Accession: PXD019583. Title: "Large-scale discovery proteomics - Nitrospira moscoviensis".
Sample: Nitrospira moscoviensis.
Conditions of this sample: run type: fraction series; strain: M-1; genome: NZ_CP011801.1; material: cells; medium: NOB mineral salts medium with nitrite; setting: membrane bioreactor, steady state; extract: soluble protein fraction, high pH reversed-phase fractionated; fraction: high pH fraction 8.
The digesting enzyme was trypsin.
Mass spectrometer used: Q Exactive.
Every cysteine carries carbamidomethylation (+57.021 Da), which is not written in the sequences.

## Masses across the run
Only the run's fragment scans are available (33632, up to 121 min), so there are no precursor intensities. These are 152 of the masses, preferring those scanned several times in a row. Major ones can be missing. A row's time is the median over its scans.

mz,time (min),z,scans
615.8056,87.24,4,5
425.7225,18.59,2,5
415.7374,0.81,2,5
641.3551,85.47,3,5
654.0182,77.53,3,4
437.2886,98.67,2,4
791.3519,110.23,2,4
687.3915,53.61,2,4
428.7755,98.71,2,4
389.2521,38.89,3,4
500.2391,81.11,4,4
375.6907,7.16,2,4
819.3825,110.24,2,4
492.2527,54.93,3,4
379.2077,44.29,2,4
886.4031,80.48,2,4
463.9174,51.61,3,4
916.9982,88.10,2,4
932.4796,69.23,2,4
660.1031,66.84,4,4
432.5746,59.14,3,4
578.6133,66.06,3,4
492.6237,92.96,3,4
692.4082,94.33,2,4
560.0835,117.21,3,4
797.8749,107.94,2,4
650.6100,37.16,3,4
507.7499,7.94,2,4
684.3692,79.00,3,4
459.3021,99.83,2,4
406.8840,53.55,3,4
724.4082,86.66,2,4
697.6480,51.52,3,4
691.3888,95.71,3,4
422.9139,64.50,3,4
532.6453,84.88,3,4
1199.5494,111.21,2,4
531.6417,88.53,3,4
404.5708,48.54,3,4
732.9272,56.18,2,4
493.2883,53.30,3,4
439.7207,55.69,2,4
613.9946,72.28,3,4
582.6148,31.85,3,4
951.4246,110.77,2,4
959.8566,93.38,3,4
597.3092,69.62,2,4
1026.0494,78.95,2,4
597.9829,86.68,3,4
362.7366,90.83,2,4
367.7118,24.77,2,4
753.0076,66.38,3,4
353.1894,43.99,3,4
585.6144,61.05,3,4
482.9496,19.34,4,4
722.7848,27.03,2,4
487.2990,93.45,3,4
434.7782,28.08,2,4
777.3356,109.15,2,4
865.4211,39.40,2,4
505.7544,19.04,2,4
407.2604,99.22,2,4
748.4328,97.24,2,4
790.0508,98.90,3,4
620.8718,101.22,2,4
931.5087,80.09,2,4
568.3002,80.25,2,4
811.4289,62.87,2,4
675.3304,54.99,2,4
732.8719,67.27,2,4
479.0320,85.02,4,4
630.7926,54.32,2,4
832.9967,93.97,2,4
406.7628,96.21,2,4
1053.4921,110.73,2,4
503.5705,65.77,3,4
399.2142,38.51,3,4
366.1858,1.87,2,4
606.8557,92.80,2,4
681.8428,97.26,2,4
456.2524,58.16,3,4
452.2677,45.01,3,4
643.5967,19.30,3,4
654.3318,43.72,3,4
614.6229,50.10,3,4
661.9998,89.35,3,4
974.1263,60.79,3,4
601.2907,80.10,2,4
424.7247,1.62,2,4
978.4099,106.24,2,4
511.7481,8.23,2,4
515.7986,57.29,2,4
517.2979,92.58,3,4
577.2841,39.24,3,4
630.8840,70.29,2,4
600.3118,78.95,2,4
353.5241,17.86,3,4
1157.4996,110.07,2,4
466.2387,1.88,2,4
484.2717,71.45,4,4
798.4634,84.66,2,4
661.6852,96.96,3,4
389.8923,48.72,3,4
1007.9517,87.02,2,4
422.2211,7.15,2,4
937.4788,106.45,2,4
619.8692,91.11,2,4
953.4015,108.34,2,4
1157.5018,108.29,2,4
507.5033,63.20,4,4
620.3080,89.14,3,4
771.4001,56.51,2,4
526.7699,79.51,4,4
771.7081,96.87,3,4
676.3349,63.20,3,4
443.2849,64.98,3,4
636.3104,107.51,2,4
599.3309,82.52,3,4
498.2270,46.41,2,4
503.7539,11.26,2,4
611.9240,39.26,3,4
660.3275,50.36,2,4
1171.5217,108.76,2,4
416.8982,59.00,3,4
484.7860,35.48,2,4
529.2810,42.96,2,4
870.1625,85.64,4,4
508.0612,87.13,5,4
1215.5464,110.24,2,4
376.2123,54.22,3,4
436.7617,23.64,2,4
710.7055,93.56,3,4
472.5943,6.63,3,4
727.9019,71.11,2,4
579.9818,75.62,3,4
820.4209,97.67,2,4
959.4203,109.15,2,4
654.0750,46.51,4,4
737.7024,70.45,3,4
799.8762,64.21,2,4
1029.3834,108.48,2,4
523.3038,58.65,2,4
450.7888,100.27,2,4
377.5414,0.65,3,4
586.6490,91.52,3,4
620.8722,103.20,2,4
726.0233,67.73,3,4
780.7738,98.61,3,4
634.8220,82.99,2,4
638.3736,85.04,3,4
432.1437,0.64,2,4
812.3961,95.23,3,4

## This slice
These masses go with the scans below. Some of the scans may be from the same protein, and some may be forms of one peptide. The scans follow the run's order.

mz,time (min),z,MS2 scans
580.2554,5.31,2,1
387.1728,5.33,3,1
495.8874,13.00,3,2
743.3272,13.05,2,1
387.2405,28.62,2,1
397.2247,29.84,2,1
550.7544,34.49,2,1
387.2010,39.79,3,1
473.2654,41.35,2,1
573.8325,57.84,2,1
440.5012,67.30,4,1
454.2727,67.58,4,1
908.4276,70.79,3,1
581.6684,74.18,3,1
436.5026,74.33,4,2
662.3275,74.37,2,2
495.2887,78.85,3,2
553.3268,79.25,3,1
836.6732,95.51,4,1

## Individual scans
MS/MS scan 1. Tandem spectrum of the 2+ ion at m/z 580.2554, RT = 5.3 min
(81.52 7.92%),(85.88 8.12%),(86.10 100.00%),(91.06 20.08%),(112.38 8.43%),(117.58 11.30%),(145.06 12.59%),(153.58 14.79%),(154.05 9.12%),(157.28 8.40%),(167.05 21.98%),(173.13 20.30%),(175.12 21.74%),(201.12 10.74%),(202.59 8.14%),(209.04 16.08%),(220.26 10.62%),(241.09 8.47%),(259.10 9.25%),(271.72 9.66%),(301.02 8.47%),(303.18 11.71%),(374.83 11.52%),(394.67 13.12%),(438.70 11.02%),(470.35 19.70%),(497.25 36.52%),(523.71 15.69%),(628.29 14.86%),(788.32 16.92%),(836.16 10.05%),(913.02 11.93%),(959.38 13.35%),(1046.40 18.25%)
Match: ISGNCMGHQR [very strong, 99%]
Protein: Small ribosomal subunit protein bS18 (rpsR, A0A0K2G8B0)
Annotated peaks: 86.10 (immonium L/I), 145.06 (internal-SG), 173.13 (a2), 175.12 (y1), 201.12 (b2), 241.09 (internal-SGN-H2O), 259.10 (internal-SGN), 303.18 (y2), 394.67 (y6++), 497.25 (y4), 523.71 (y9++), 628.29 (y5), 788.32 (y6), 959.38 (y8)

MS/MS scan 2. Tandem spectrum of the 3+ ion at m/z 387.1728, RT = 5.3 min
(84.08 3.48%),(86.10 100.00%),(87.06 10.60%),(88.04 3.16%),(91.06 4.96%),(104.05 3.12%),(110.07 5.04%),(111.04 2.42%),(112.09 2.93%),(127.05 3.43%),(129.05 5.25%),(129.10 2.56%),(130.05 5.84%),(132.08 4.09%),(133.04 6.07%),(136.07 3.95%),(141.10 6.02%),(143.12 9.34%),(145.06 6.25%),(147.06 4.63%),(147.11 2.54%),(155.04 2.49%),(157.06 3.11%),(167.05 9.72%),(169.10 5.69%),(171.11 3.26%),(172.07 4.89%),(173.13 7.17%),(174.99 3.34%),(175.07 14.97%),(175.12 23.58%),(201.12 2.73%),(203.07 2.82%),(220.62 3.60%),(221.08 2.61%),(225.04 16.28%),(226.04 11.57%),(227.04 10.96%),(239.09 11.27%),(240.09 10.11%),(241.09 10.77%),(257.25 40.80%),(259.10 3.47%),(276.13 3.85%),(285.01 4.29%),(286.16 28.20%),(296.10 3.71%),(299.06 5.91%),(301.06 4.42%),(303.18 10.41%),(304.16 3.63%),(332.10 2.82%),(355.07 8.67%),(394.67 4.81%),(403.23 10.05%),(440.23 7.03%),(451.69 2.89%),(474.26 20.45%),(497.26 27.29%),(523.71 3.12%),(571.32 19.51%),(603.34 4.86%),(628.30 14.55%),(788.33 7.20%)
Same neutral mass as scan 1, in a different charge state and at about the same time. Shared peaks include scan 1's b2, y1, y2, y4, y5, y6, y6++ and y9++.
Match: ISGNCMGHQR [very strong, 99%]
Protein: Small ribosomal subunit protein bS18 (rpsR, A0A0K2G8B0)
Annotated peaks: 86.10 (immonium L/I), 87.06 (immonium N), 104.05 (immonium M), 110.07 (immonium H), 112.09 (immonium R-NH3), 133.04 (immonium C(cam)), 173.13 (a2), 175.12 (y1), 201.12 (b2), 220.62 (y3++), 241.09 (internal-SGN-H2O), 259.10 (internal-SGN), 303.18 (y2), 332.10 (internal-GNC), 394.67 (y6++), 440.23 (y3), 451.69 (y7++), 497.26 (y4), 523.71 (y9++), 628.30 (y5), 788.33 (y6)

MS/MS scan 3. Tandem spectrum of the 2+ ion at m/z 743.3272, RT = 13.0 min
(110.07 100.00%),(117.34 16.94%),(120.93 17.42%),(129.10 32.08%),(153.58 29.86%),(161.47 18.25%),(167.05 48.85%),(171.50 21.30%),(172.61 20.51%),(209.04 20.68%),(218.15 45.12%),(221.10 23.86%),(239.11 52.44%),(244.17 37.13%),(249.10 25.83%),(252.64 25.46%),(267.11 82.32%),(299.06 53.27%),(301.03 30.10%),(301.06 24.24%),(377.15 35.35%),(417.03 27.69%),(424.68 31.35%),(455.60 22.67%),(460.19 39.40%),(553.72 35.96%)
Match: HEQGAGHMAEGYAK [strong, 90%]
Protein: Acetolactate synthase (ilvI, A0A0K2G8J7)
Annotated peaks: 110.07 (immonium H), 129.10 (y1-H2O), 218.15 (y2), 239.11 (a2), 249.10 (b2-H2O), 267.11 (b2), 377.15 (b3-H2O), 424.68 (b8++), 460.19 (b9++)

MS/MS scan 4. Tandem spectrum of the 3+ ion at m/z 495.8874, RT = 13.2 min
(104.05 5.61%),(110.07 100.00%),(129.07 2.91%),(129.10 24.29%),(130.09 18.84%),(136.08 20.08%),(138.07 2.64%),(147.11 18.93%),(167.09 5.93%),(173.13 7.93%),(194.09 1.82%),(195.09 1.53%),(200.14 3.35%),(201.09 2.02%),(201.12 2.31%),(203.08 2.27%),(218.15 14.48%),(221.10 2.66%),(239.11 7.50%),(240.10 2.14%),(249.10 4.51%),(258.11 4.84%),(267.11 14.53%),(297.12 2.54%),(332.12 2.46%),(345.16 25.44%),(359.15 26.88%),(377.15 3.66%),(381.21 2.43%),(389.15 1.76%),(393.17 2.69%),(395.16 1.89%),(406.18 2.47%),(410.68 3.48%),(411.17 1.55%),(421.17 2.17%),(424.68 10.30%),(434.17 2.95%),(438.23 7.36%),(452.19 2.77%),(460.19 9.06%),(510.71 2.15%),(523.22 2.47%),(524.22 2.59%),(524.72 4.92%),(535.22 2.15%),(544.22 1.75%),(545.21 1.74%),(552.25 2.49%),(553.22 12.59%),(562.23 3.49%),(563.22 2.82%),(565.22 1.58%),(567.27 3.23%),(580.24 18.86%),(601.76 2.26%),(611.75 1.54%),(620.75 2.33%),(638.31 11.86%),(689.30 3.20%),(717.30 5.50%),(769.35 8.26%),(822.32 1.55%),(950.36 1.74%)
Same neutral mass as scan 3, at another charge and at about the same time. The peaks in common include that scan's b2, b8++, b9++ and y2.
Match: HEQGAGHMAEGYAK [very strong, 99%]
Protein: Acetolactate synthase (ilvI, A0A0K2G8J7)
Annotated peaks: 104.05 (immonium M), 110.07 (immonium H), 129.07 (internal-GA), 129.10 (y1-H2O), 130.09 (y1-NH3), 136.08 (immonium Y), 147.11 (y1), 167.09 (internal-GH-CO), 195.09 (internal-GH), 200.14 (y2-H2O), 201.09 (internal-AE), 201.12 (y2-NH3), 203.08 (internal-MA), 218.15 (y2), 239.11 (a2), 240.10 (internal-EQ-H2O), 249.10 (b2-H2O), 258.11 (internal-EQ), 267.11 (b2), 332.12 (internal-MAE), 359.15 (b7++), 377.15 (b3-H2O), 381.21 (y3), 389.15 (internal-MAEG), 395.16 (b3), 421.17 (internal-AEGY), 424.68 (b8++), 434.17 (b4-H2O), 438.23 (y4), 452.19 (b4), 460.19 (b9++), 523.22 (b5), 524.72 (b10++), 544.22 (b11-H2O++), 552.25 (a6), 553.22 (b11++), 562.23 (b6-H2O), 563.22 (b6-NH3), 567.27 (y5), 580.24 (b6), 601.76 (y12-NH3++), 638.31 (y6), 689.30 (a7), 717.30 (b7), 769.35 (y7)

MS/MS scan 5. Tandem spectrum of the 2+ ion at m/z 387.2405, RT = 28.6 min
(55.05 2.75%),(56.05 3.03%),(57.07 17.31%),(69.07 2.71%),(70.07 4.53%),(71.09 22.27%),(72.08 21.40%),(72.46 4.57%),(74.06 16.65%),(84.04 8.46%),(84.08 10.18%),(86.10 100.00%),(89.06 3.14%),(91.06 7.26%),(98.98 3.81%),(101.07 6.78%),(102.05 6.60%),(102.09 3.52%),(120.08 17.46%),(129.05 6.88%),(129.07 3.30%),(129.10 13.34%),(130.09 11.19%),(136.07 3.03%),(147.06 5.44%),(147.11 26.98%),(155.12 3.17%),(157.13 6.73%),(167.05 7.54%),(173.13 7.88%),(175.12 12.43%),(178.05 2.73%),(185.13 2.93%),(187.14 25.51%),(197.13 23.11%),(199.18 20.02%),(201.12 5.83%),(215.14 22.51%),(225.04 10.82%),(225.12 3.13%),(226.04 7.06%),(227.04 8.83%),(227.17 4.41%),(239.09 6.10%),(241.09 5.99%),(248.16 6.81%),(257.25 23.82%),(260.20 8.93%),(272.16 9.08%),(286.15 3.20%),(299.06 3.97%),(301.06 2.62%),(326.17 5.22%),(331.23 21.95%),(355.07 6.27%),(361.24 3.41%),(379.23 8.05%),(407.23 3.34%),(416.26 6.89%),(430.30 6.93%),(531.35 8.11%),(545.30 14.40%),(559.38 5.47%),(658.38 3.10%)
Match: ELTVAIK [very strong, 99%]
Protein: Small ribosomal subunit protein bS18 (rpsR, A0A0K2G8B0)
Annotated peaks: 72.08 (immonium V), 74.06 (immonium T), 84.04 (immonium E-H2O), 84.08 (immonium K-NH3), 86.10 (immonium L/I), 102.05 (a1), 129.10 (y1-H2O), 130.09 (y1-NH3), 147.11 (y1), 215.14 (a2), 225.12 (b2-H2O), 260.20 (y2), 272.16 (internal-TVA), 326.17 (b3-H2O), 331.23 (y3), 430.30 (y4), 531.35 (y5)

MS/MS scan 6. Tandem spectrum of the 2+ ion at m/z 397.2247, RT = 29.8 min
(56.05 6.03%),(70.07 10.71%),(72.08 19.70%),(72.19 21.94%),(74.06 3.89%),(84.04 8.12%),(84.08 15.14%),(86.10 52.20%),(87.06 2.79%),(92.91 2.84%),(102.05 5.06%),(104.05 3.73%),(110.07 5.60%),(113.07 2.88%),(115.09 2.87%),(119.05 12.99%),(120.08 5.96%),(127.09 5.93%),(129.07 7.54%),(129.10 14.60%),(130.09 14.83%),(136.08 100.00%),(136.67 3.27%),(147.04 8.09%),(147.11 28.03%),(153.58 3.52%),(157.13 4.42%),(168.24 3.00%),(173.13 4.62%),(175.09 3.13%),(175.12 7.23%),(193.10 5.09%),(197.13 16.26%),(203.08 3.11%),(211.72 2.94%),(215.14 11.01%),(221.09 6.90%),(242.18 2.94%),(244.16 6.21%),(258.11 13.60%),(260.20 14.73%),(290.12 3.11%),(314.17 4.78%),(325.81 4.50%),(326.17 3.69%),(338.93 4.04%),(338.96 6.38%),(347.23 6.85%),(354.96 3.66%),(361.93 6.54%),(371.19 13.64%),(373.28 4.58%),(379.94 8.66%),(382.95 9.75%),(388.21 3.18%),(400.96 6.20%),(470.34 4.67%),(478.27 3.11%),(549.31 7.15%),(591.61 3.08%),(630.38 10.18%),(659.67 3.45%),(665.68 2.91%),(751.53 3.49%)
Match: YGAELIK [very strong, 98%]
Protein: Thiamine thiazole synthase (thi4, A0A0K2G8T3)
Annotated peaks: 84.04 (immonium E-H2O), 84.08 (immonium K-NH3), 86.10 (immonium L/I), 102.05 (immonium E), 129.10 (y1-H2O), 130.09 (y1-NH3), 136.08 (immonium Y), 147.11 (y1), 193.10 (a2), 203.08 (b2-H2O), 221.09 (b2), 242.18 (y2-H2O), 258.11 (internal-GAE), 260.20 (y2), 371.19 (internal-GAEL), 373.28 (y3), 630.38 (y6)
Looks chimeric with: ELAMSIK [z=2] - 314.17 (b3), 347.23 (y3), 478.27 (y4), 549.31 (y5)

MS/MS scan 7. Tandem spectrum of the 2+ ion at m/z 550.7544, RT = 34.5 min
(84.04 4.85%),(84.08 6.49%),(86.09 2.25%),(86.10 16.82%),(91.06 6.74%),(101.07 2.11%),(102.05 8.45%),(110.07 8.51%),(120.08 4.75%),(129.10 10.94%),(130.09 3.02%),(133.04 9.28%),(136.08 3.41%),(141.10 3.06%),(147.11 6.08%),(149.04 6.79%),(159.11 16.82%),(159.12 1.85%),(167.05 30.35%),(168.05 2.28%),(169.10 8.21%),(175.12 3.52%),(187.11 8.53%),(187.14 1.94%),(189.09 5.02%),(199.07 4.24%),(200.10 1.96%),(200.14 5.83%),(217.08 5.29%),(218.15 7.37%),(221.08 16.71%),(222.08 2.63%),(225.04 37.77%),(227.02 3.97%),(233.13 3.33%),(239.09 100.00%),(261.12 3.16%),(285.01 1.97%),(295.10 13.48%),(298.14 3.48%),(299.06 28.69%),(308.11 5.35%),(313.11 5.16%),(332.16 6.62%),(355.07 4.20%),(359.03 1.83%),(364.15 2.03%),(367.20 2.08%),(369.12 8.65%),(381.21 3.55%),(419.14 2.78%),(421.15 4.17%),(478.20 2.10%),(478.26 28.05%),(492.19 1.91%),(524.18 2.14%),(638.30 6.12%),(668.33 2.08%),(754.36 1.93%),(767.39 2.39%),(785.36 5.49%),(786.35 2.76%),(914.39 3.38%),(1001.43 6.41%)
Match: VSEFCPYAK [very strong, 99%]
Protein: Acetolactate synthase (ilvI, A0A0K2G8J7)
Annotated peaks: 84.04 (immonium E-H2O), 84.08 (immonium K-NH3), 102.05 (immonium E), 120.08 (immonium F), 129.10 (y1-H2O), 130.09 (y1-NH3), 133.04 (immonium C(cam)), 136.08 (immonium Y), 147.11 (y1), 159.11 (a2), 169.10 (b2-H2O), 187.11 (b2), 200.14 (y2-H2O), 218.15 (y2), 298.14 (b3-H2O), 332.16 (internal-PYA), 364.15 (internal-SEF), 381.21 (y3), 421.15 (internal-CPY), 478.26 (y4), 492.19 (internal-CPYA), 524.18 (internal-SEFC), 638.30 (y5), 785.36 (y6), 914.39 (y7), 1001.43 (y8)

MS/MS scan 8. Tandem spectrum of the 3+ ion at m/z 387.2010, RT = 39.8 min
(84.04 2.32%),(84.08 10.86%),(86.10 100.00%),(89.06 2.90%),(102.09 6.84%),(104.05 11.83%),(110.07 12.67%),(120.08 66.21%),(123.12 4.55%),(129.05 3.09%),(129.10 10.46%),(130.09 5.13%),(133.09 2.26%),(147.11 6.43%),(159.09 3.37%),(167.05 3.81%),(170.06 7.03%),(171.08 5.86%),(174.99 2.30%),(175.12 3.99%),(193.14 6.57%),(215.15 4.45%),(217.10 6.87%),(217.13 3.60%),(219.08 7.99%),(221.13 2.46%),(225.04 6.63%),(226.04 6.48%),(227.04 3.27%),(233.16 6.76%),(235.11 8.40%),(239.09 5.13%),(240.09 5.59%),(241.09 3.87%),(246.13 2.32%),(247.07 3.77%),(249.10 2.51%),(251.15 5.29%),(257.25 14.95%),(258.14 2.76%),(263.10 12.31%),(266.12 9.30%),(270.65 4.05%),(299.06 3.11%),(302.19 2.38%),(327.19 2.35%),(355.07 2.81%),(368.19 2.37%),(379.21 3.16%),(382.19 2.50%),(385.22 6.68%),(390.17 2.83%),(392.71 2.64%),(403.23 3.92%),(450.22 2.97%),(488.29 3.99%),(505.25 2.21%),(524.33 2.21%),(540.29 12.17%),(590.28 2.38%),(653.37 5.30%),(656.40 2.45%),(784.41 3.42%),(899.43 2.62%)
Match: IFDMLHQQK [very strong, 99%]
Protein: Acetolactate synthase (ilvI, A0A0K2G8J7)
Annotated peaks: 84.04 (immonium Q-NH3), 84.08 (immonium K-NH3), 86.10 (immonium L/I), 104.05 (immonium M), 110.07 (immonium H), 120.08 (immonium F), 129.10 (y1-H2O), 130.09 (y1-NH3), 147.11 (y1), 219.08 (internal-DM-CO), 233.16 (a2), 235.11 (internal-FD-CO), 247.07 (internal-DM), 251.15 (internal-LH), 258.14 (y2-NH3), 263.10 (internal-FD), 266.12 (internal-HQ), 270.65 (y4++), 327.19 (y5++), 379.21 (internal-LHQ), 382.19 (internal-MLH), 385.22 (y3-H2O), 392.71 (y6++), 403.23 (y3), 450.22 (y7++), 540.29 (y4), 653.37 (y5), 784.41 (y6)

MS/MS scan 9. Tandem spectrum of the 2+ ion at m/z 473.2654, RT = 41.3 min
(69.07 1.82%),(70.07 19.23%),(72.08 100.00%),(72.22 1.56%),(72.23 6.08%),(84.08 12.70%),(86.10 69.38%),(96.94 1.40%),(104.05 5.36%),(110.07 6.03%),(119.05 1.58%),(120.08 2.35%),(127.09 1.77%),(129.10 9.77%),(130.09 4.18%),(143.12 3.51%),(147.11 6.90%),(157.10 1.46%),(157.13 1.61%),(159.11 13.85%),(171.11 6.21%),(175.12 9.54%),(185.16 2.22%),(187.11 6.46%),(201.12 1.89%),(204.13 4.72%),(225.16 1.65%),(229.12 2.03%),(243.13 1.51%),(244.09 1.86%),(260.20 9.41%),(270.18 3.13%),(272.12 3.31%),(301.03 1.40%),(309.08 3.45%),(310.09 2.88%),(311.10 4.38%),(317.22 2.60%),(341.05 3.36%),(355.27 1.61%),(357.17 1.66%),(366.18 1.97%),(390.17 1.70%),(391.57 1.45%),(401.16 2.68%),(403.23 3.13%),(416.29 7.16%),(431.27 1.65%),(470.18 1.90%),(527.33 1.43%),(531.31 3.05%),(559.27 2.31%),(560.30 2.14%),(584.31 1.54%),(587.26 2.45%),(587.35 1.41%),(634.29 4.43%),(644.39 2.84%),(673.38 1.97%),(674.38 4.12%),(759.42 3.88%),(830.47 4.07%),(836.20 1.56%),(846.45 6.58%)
Match: VSDLDGVLK [very strong, 99%]
Protein: Acetolactate synthase (ilvI, A0A0K2G8J7)
Annotated peaks: 72.08 (immonium V), 84.08 (immonium K-NH3), 86.10 (immonium L/I), 129.10 (y1-H2O), 130.09 (y1-NH3), 147.11 (y1), 157.10 (internal-GV), 159.11 (a2), 187.11 (b2), 201.12 (internal-DL-CO), 229.12 (internal-DL), 260.20 (y2), 270.18 (internal-GVL), 272.12 (internal-DGV), 401.16 (internal-DLDG), 416.29 (y4), 531.31 (y5), 559.27 (a6), 587.26 (b6), 644.39 (y6), 759.42 (y7), 846.45 (y8)

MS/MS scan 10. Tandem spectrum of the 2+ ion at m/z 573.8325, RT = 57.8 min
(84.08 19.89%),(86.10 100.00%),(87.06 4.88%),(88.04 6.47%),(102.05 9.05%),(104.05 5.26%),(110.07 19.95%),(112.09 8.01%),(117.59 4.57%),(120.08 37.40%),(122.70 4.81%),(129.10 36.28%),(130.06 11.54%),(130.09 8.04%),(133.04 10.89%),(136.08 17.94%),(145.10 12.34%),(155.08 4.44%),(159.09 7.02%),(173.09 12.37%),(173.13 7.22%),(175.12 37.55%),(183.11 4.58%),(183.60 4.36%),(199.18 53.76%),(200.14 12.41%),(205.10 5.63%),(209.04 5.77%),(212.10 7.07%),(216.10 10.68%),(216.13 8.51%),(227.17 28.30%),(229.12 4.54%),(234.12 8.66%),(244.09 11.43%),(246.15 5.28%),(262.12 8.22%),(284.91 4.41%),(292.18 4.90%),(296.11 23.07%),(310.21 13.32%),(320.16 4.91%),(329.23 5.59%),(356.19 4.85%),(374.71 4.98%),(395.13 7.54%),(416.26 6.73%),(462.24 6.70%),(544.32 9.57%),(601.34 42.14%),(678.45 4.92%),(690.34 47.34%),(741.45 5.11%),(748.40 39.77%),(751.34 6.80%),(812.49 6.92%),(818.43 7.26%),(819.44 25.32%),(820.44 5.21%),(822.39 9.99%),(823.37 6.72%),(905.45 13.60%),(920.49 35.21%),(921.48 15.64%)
Match: LLTAFGGAGLAR [very strong, 99%]
Protein: N-acetyltransferase domain-containing protein (NITMOv2_3388, A0A0K2GFN9)
Annotated peaks: 86.10 (immonium L/I), 112.09 (immonium R-NH3), 120.08 (immonium F), 145.10 (internal-TA-CO), 155.08 (internal-TA-H2O), 173.09 (internal-TA), 175.12 (y1), 199.18 (a2), 205.10 (internal-FG), 227.17 (b2), 246.15 (y2), 262.12 (internal-FGG), 310.21 (b3-H2O), 320.16 (internal-TAF), 374.71 (y8++), 416.26 (y4), 544.32 (y6), 601.34 (y7), 748.40 (y8), 819.44 (y9), 920.49 (y10)

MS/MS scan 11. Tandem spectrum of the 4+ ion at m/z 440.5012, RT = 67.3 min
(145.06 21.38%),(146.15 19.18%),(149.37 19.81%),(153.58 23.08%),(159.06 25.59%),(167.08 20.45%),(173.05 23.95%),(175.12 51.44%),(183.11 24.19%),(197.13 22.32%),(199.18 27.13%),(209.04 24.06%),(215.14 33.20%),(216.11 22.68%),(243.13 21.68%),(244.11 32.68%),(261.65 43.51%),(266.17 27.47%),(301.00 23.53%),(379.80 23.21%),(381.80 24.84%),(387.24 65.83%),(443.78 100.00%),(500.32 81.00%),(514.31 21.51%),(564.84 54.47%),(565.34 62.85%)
Match: M(+15.99)KLNGAEILLESLRR [strong, 90%]
Protein: Acetolactate synthase (ilvI, A0A0K2G8J7)
Annotated peaks: 175.12 (y1), 243.13 (b4-H2O++), 266.17 (y4++), 387.24 (y6++), 443.78 (y7++), 500.32 (y8++), 514.31 (y4-NH3), 564.84 (y9++), 565.34 (y9++ isotope)

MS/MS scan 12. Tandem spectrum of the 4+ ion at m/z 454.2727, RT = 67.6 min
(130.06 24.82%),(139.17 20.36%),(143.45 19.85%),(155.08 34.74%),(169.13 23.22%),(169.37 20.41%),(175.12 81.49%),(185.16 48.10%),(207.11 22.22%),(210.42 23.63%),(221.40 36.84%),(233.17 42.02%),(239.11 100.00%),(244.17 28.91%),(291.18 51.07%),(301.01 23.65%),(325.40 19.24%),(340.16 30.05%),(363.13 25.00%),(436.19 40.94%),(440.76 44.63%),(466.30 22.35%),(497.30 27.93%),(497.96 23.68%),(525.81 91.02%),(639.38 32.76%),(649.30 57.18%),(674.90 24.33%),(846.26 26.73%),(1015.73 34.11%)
Match: VLGPVANLGLALDIHRR [strong, 90%]
Protein: N-acetyltransferase domain-containing protein (NITMOv2_3388, A0A0K2GFN9)
Annotated peaks: 175.12 (y1), 185.16 (a2), 291.18 (y4++), 440.76 (y7++), 466.30 (b5), 497.30 (y8++), 525.81 (y9++), 639.38 (y11++), 674.90 (y12++)

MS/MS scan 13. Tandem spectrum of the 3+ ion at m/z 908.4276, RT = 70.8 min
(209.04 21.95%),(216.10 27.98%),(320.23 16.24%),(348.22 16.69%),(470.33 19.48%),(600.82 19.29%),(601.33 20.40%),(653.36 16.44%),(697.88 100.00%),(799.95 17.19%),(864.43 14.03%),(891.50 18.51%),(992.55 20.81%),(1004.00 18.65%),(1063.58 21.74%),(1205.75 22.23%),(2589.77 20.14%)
Match: IKDCDGMYMVDPPHATGALVAAAYR as its M+1 isotope [weak, 60%] or none of these [weak, 40%]
Protein: Thiamine thiazole synthase (thi4, A0A0K2G8T3), if the peptide is right
Annotated peaks: 600.82 (y12++), 601.33 (y12++ isotope), 697.88 (y14++), 891.50 (y9), 992.55 (y10), 1063.58 (y11)

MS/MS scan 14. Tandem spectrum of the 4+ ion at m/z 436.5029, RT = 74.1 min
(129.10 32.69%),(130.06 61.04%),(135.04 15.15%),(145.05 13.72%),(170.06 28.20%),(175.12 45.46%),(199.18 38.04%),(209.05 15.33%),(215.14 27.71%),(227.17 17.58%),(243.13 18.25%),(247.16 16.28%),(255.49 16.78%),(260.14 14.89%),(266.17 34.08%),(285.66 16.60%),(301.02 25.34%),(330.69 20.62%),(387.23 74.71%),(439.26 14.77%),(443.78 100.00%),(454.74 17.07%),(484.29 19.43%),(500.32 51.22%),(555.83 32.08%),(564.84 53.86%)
Relative to scan 11, the neutral mass is about 15.99 Da lighter. The peaks in common include scan 11's y1, y4++, y6++, y7++, y8++ and y9++.
Match: MKLNGAEILLESLRR [very strong, 99%]
Protein: Acetolactate synthase (ilvI, A0A0K2G8J7)
Annotated peaks: 175.12 (y1), 199.18 (internal-IL-CO), 215.14 (internal-EI-CO), 227.17 (internal-IL), 243.13 (internal-EI), 260.14 (b2), 266.17 (y4++), 330.69 (y5++), 387.23 (y6++), 443.78 (y7++), 500.32 (y8++), 555.83 (y9-H2O++), 564.84 (y9++)

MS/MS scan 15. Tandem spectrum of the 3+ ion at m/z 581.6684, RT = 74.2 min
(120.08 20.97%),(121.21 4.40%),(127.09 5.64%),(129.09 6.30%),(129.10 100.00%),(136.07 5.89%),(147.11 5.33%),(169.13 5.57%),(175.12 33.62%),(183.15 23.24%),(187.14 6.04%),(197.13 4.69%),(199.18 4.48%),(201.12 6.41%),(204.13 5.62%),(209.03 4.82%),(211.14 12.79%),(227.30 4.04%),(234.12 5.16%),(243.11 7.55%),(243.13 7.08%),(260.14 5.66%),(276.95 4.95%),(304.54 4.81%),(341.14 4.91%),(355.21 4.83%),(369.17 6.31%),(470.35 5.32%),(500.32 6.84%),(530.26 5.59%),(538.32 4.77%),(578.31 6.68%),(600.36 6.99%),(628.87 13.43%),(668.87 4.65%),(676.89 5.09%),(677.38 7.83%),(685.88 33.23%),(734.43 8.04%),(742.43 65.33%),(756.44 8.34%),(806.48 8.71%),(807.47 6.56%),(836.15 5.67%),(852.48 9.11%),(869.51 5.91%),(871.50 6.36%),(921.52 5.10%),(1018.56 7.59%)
The same neutral mass as scan 14, in a different charge state and at about the same time. Recurring here: that scan's b2, y1 and y8++.
Match: MKLNGAEILLESLRR [very strong, 99%]
Protein: Acetolactate synthase (ilvI, A0A0K2G8J7)
Annotated peaks: 175.12 (y1), 243.11 (internal-NGA), 260.14 (b2), 355.21 (b3-H2O), 500.32 (y8++), 600.36 (y10++), 628.87 (y11++), 676.89 (y12-H2O++), 677.38 (y12-NH3++), 685.88 (y12++), 742.43 (y13++), 756.44 (y6-NH3), 806.48 (y14++), 869.51 (y7-NH3)

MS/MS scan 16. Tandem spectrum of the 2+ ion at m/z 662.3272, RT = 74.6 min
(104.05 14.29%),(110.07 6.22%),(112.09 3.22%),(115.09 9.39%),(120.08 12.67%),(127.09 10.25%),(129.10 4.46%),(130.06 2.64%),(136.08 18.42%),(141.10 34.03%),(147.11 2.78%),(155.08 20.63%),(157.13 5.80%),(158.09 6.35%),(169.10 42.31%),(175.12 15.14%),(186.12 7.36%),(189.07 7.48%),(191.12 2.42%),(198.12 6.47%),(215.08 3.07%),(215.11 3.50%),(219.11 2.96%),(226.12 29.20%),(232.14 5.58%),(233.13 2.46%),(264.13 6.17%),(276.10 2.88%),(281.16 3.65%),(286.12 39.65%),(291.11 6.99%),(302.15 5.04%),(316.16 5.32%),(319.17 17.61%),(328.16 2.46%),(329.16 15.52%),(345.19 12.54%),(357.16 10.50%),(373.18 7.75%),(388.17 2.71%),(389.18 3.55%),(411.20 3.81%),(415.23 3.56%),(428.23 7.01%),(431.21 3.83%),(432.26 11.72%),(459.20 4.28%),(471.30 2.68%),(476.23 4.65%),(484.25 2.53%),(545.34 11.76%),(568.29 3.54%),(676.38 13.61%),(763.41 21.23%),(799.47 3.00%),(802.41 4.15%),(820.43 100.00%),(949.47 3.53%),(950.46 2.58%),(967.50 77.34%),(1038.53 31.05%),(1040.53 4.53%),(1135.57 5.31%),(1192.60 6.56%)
Match: MGPAFGSMLLSGR [very strong, 99%]
Protein: Thiamine thiazole synthase (thi4, A0A0K2G8T3)
Annotated peaks: 104.05 (immonium M), 112.09 (immonium R-NH3), 120.08 (immonium F), 127.09 (internal-GP-CO), 141.10 (internal-PA-CO), 155.08 (internal-GP), 158.09 (y1-NH3), 169.10 (internal-PA), 175.12 (y1), 189.07 (b2), 191.12 (internal-AF-CO), 215.11 (y2-NH3), 219.11 (internal-AF), 226.12 (internal-GPA), 232.14 (y2), 276.10 (internal-GSM), 286.12 (b3), 302.15 (y3-NH3), 316.16 (internal-PAF), 319.17 (y3), 329.16 (a4), 357.16 (b4), 373.18 (internal-GPAF), 389.18 (internal-GSML), 415.23 (y4-NH3), 432.26 (y4), 484.25 (y9++), 545.34 (y5), 568.29 (y11++), 676.38 (y6), 763.41 (y7), 802.41 (y8-H2O), 820.43 (y8), 950.46 (y9-NH3), 967.50 (y9), 1038.53 (y10), 1192.60 (y12)

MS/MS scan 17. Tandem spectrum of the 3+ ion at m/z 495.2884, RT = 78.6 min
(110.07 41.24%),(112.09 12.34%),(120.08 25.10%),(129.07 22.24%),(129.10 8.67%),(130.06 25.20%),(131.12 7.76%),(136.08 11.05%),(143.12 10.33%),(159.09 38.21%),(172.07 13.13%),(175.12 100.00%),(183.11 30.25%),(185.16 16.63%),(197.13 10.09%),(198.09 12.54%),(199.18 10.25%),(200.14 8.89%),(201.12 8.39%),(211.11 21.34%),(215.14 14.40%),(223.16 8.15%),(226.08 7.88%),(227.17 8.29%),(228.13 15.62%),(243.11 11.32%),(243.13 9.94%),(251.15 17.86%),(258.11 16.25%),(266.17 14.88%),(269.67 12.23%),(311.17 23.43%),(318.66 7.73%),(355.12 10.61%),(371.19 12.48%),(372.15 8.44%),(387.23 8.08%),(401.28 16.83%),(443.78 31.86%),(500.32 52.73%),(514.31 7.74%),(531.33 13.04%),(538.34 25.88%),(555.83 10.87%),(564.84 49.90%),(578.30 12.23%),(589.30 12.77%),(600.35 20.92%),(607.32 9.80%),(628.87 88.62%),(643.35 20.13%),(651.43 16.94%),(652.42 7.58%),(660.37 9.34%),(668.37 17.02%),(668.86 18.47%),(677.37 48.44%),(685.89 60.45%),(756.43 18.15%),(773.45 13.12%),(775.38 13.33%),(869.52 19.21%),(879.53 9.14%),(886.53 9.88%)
Compared with scan 14, this peptide measures about 259.14 Da lighter. The peaks in common include scan 14's y1, y4++, y6++, y7++, y8++ and y9++.
Match: LNGAEILLESLRR [very strong, 99%]
Protein: Acetolactate synthase (ilvI, A0A0K2G8J7)
Annotated peaks: 112.09 (immonium R-NH3), 129.07 (internal-GA), 172.07 (internal-NG), 175.12 (y1), 183.11 (internal-SL-H2O), 199.18 (internal-IL-CO), 200.14 (a2), 201.12 (internal-SL), 211.11 (b2-NH3), 215.14 (internal-EI-CO), 227.17 (internal-IL), 228.13 (b2), 243.11 (internal-NGA), 243.13 (internal-EI), 258.11 (internal-GAE), 266.17 (y4++), 371.19 (internal-GAEI), 372.15 (internal-NGAE), 387.23 (y6++), 443.78 (y7++), 500.32 (y8++), 514.31 (y4-NH3), 531.33 (y4), 555.83 (y9-H2O++), 564.84 (y9++), 600.35 (y10++), 628.87 (y11++), 643.35 (y5-NH3), 660.37 (y5), 677.37 (y12-NH3++), 685.89 (y12++), 756.43 (y6-NH3), 773.45 (y6), 869.52 (y7-NH3)

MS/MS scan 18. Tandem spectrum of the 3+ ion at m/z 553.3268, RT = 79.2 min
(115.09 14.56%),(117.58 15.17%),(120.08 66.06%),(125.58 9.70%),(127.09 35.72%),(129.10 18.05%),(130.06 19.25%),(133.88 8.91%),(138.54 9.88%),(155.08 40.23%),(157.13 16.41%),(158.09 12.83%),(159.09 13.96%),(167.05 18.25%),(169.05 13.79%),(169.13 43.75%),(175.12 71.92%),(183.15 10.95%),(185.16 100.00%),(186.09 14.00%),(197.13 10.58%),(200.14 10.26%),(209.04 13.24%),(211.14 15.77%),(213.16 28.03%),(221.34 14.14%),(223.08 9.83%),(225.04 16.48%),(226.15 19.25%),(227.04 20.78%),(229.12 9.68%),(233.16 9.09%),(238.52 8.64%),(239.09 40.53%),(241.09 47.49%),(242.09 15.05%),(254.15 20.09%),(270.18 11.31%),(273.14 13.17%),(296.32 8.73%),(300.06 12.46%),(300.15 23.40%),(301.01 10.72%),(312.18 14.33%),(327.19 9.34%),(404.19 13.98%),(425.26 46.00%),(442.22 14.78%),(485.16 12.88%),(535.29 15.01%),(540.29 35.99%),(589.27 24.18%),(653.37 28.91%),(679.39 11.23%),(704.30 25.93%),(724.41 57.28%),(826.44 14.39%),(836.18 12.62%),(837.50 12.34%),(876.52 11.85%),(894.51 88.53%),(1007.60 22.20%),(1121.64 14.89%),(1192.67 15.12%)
Match: VLGPVANLGLALDIHR [very strong, 99%]
Protein: N-acetyltransferase domain-containing protein (NITMOv2_3388, A0A0K2GFN9)
Annotated peaks: 127.09 (internal-GP-CO), 155.08 (internal-GP), 158.09 (y1-NH3), 169.13 (internal-PV-CO), 175.12 (y1), 185.16 (a2), 186.09 (internal-AN), 197.13 (internal-PV), 213.16 (b2), 229.12 (internal-LD), 254.15 (internal-GPV), 270.18 (b3), 300.15 (internal-ALD), 312.18 (y2), 327.19 (y5++), 425.26 (y3), 540.29 (y4), 653.37 (y5), 724.41 (y6), 837.50 (y7), 876.52 (y8-H2O), 894.51 (y8), 1007.60 (y9), 1121.64 (y10), 1192.67 (y11)

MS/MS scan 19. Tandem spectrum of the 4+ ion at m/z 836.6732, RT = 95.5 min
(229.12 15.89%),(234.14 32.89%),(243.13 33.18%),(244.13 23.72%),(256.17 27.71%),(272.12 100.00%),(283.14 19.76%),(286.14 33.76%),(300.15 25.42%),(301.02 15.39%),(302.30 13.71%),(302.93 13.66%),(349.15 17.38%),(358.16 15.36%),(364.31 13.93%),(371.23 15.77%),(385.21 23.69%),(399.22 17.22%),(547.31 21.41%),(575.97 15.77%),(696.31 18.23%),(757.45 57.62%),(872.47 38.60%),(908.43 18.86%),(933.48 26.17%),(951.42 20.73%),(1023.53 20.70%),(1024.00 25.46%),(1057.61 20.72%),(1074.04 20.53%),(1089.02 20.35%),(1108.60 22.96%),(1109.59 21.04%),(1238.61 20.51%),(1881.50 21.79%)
Match: DGVLEGVVVNNTTAEMAGHDIIHVDPIALESK [strong, 90%]
Protein: Thiamine thiazole synthase (thi4, A0A0K2G8T3)
Annotated peaks: 229.12 (internal-DI), 234.14 (y2), 243.13 (internal-LE), 244.13 (a3), 256.17 (internal-GVV), 272.12 (b3), 286.14 (internal-EGV), 300.15 (internal-LEG), 385.21 (b4), 399.22 (internal-GVLE), 547.31 (y5), 757.45 (y7), 872.47 (y8), 1023.53 (y19++), 1074.04 (y20++), 1108.60 (y10), 1238.61 (y23++)

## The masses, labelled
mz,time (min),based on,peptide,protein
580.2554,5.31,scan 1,ISGNCMGHQR,rpsR
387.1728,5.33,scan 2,ISGNCMGHQR,rpsR
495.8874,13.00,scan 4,HEQGAGHMAEGYAK,ilvI
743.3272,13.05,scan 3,HEQGAGHMAEGYAK,ilvI
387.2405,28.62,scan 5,ELTVAIK,rpsR
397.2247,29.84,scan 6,YGAELIK,thi4
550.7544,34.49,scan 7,VSEFCPYAK,ilvI
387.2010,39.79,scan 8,IFDMLHQQK,ilvI
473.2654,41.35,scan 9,VSDLDGVLK,ilvI
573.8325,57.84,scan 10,LLTAFGGAGLAR,N-acetyltransferase domain-containing protein (A0A0K2GFN9)
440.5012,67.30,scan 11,M(+15.99)KLNGAEILLESLRR,ilvI
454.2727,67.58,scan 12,VLGPVANLGLALDIHRR,N-acetyltransferase domain-containing protein (A0A0K2GFN9)
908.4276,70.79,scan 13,IKDCDGMYMVDPPHATGALVAAAYR as its M+1 isotope (uncertain),"thi4, if the peptide is right"
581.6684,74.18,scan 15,MKLNGAEILLESLRR,ilvI
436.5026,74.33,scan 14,MKLNGAEILLESLRR,ilvI
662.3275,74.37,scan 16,MGPAFGSMLLSGR,thi4
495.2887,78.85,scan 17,LNGAEILLESLRR,ilvI
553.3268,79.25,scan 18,VLGPVANLGLALDIHR,N-acetyltransferase domain-containing protein (A0A0K2GFN9)
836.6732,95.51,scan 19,DGVLEGVVVNNTTAEMAGHDIIHVDPIALESK,thi4

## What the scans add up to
- Scans 1, 2 and 5: 2 peptides of Small ribosomal subunit protein bS18 (rpsR, A0A0K2G8B0). These scans cover residues 50-66 of its 80 residues.
- Scans 3, 4, 7, 8, 9, 11, 14, 15 and 17: 6 peptides of Acetolactate synthase (ilvI, A0A0K2G8J7). These scans cover residues 1-15, 32-40, 49-62, 288-296 and 520-528 of its 591 residues.
- Scans 6, 16 and 19: 3 peptides of Thiamine thiazole synthase (thi4, A0A0K2G8T3). These scans cover residues 143-174 and 241-260 of its 266 residues. Scan 13 may belong here too.
- Scans 10, 12 and 18: 3 peptides of N-acetyltransferase domain-containing protein (NITMOv2_3388, A0A0K2GFN9). These scans cover residues 152-180 of its 346 residues.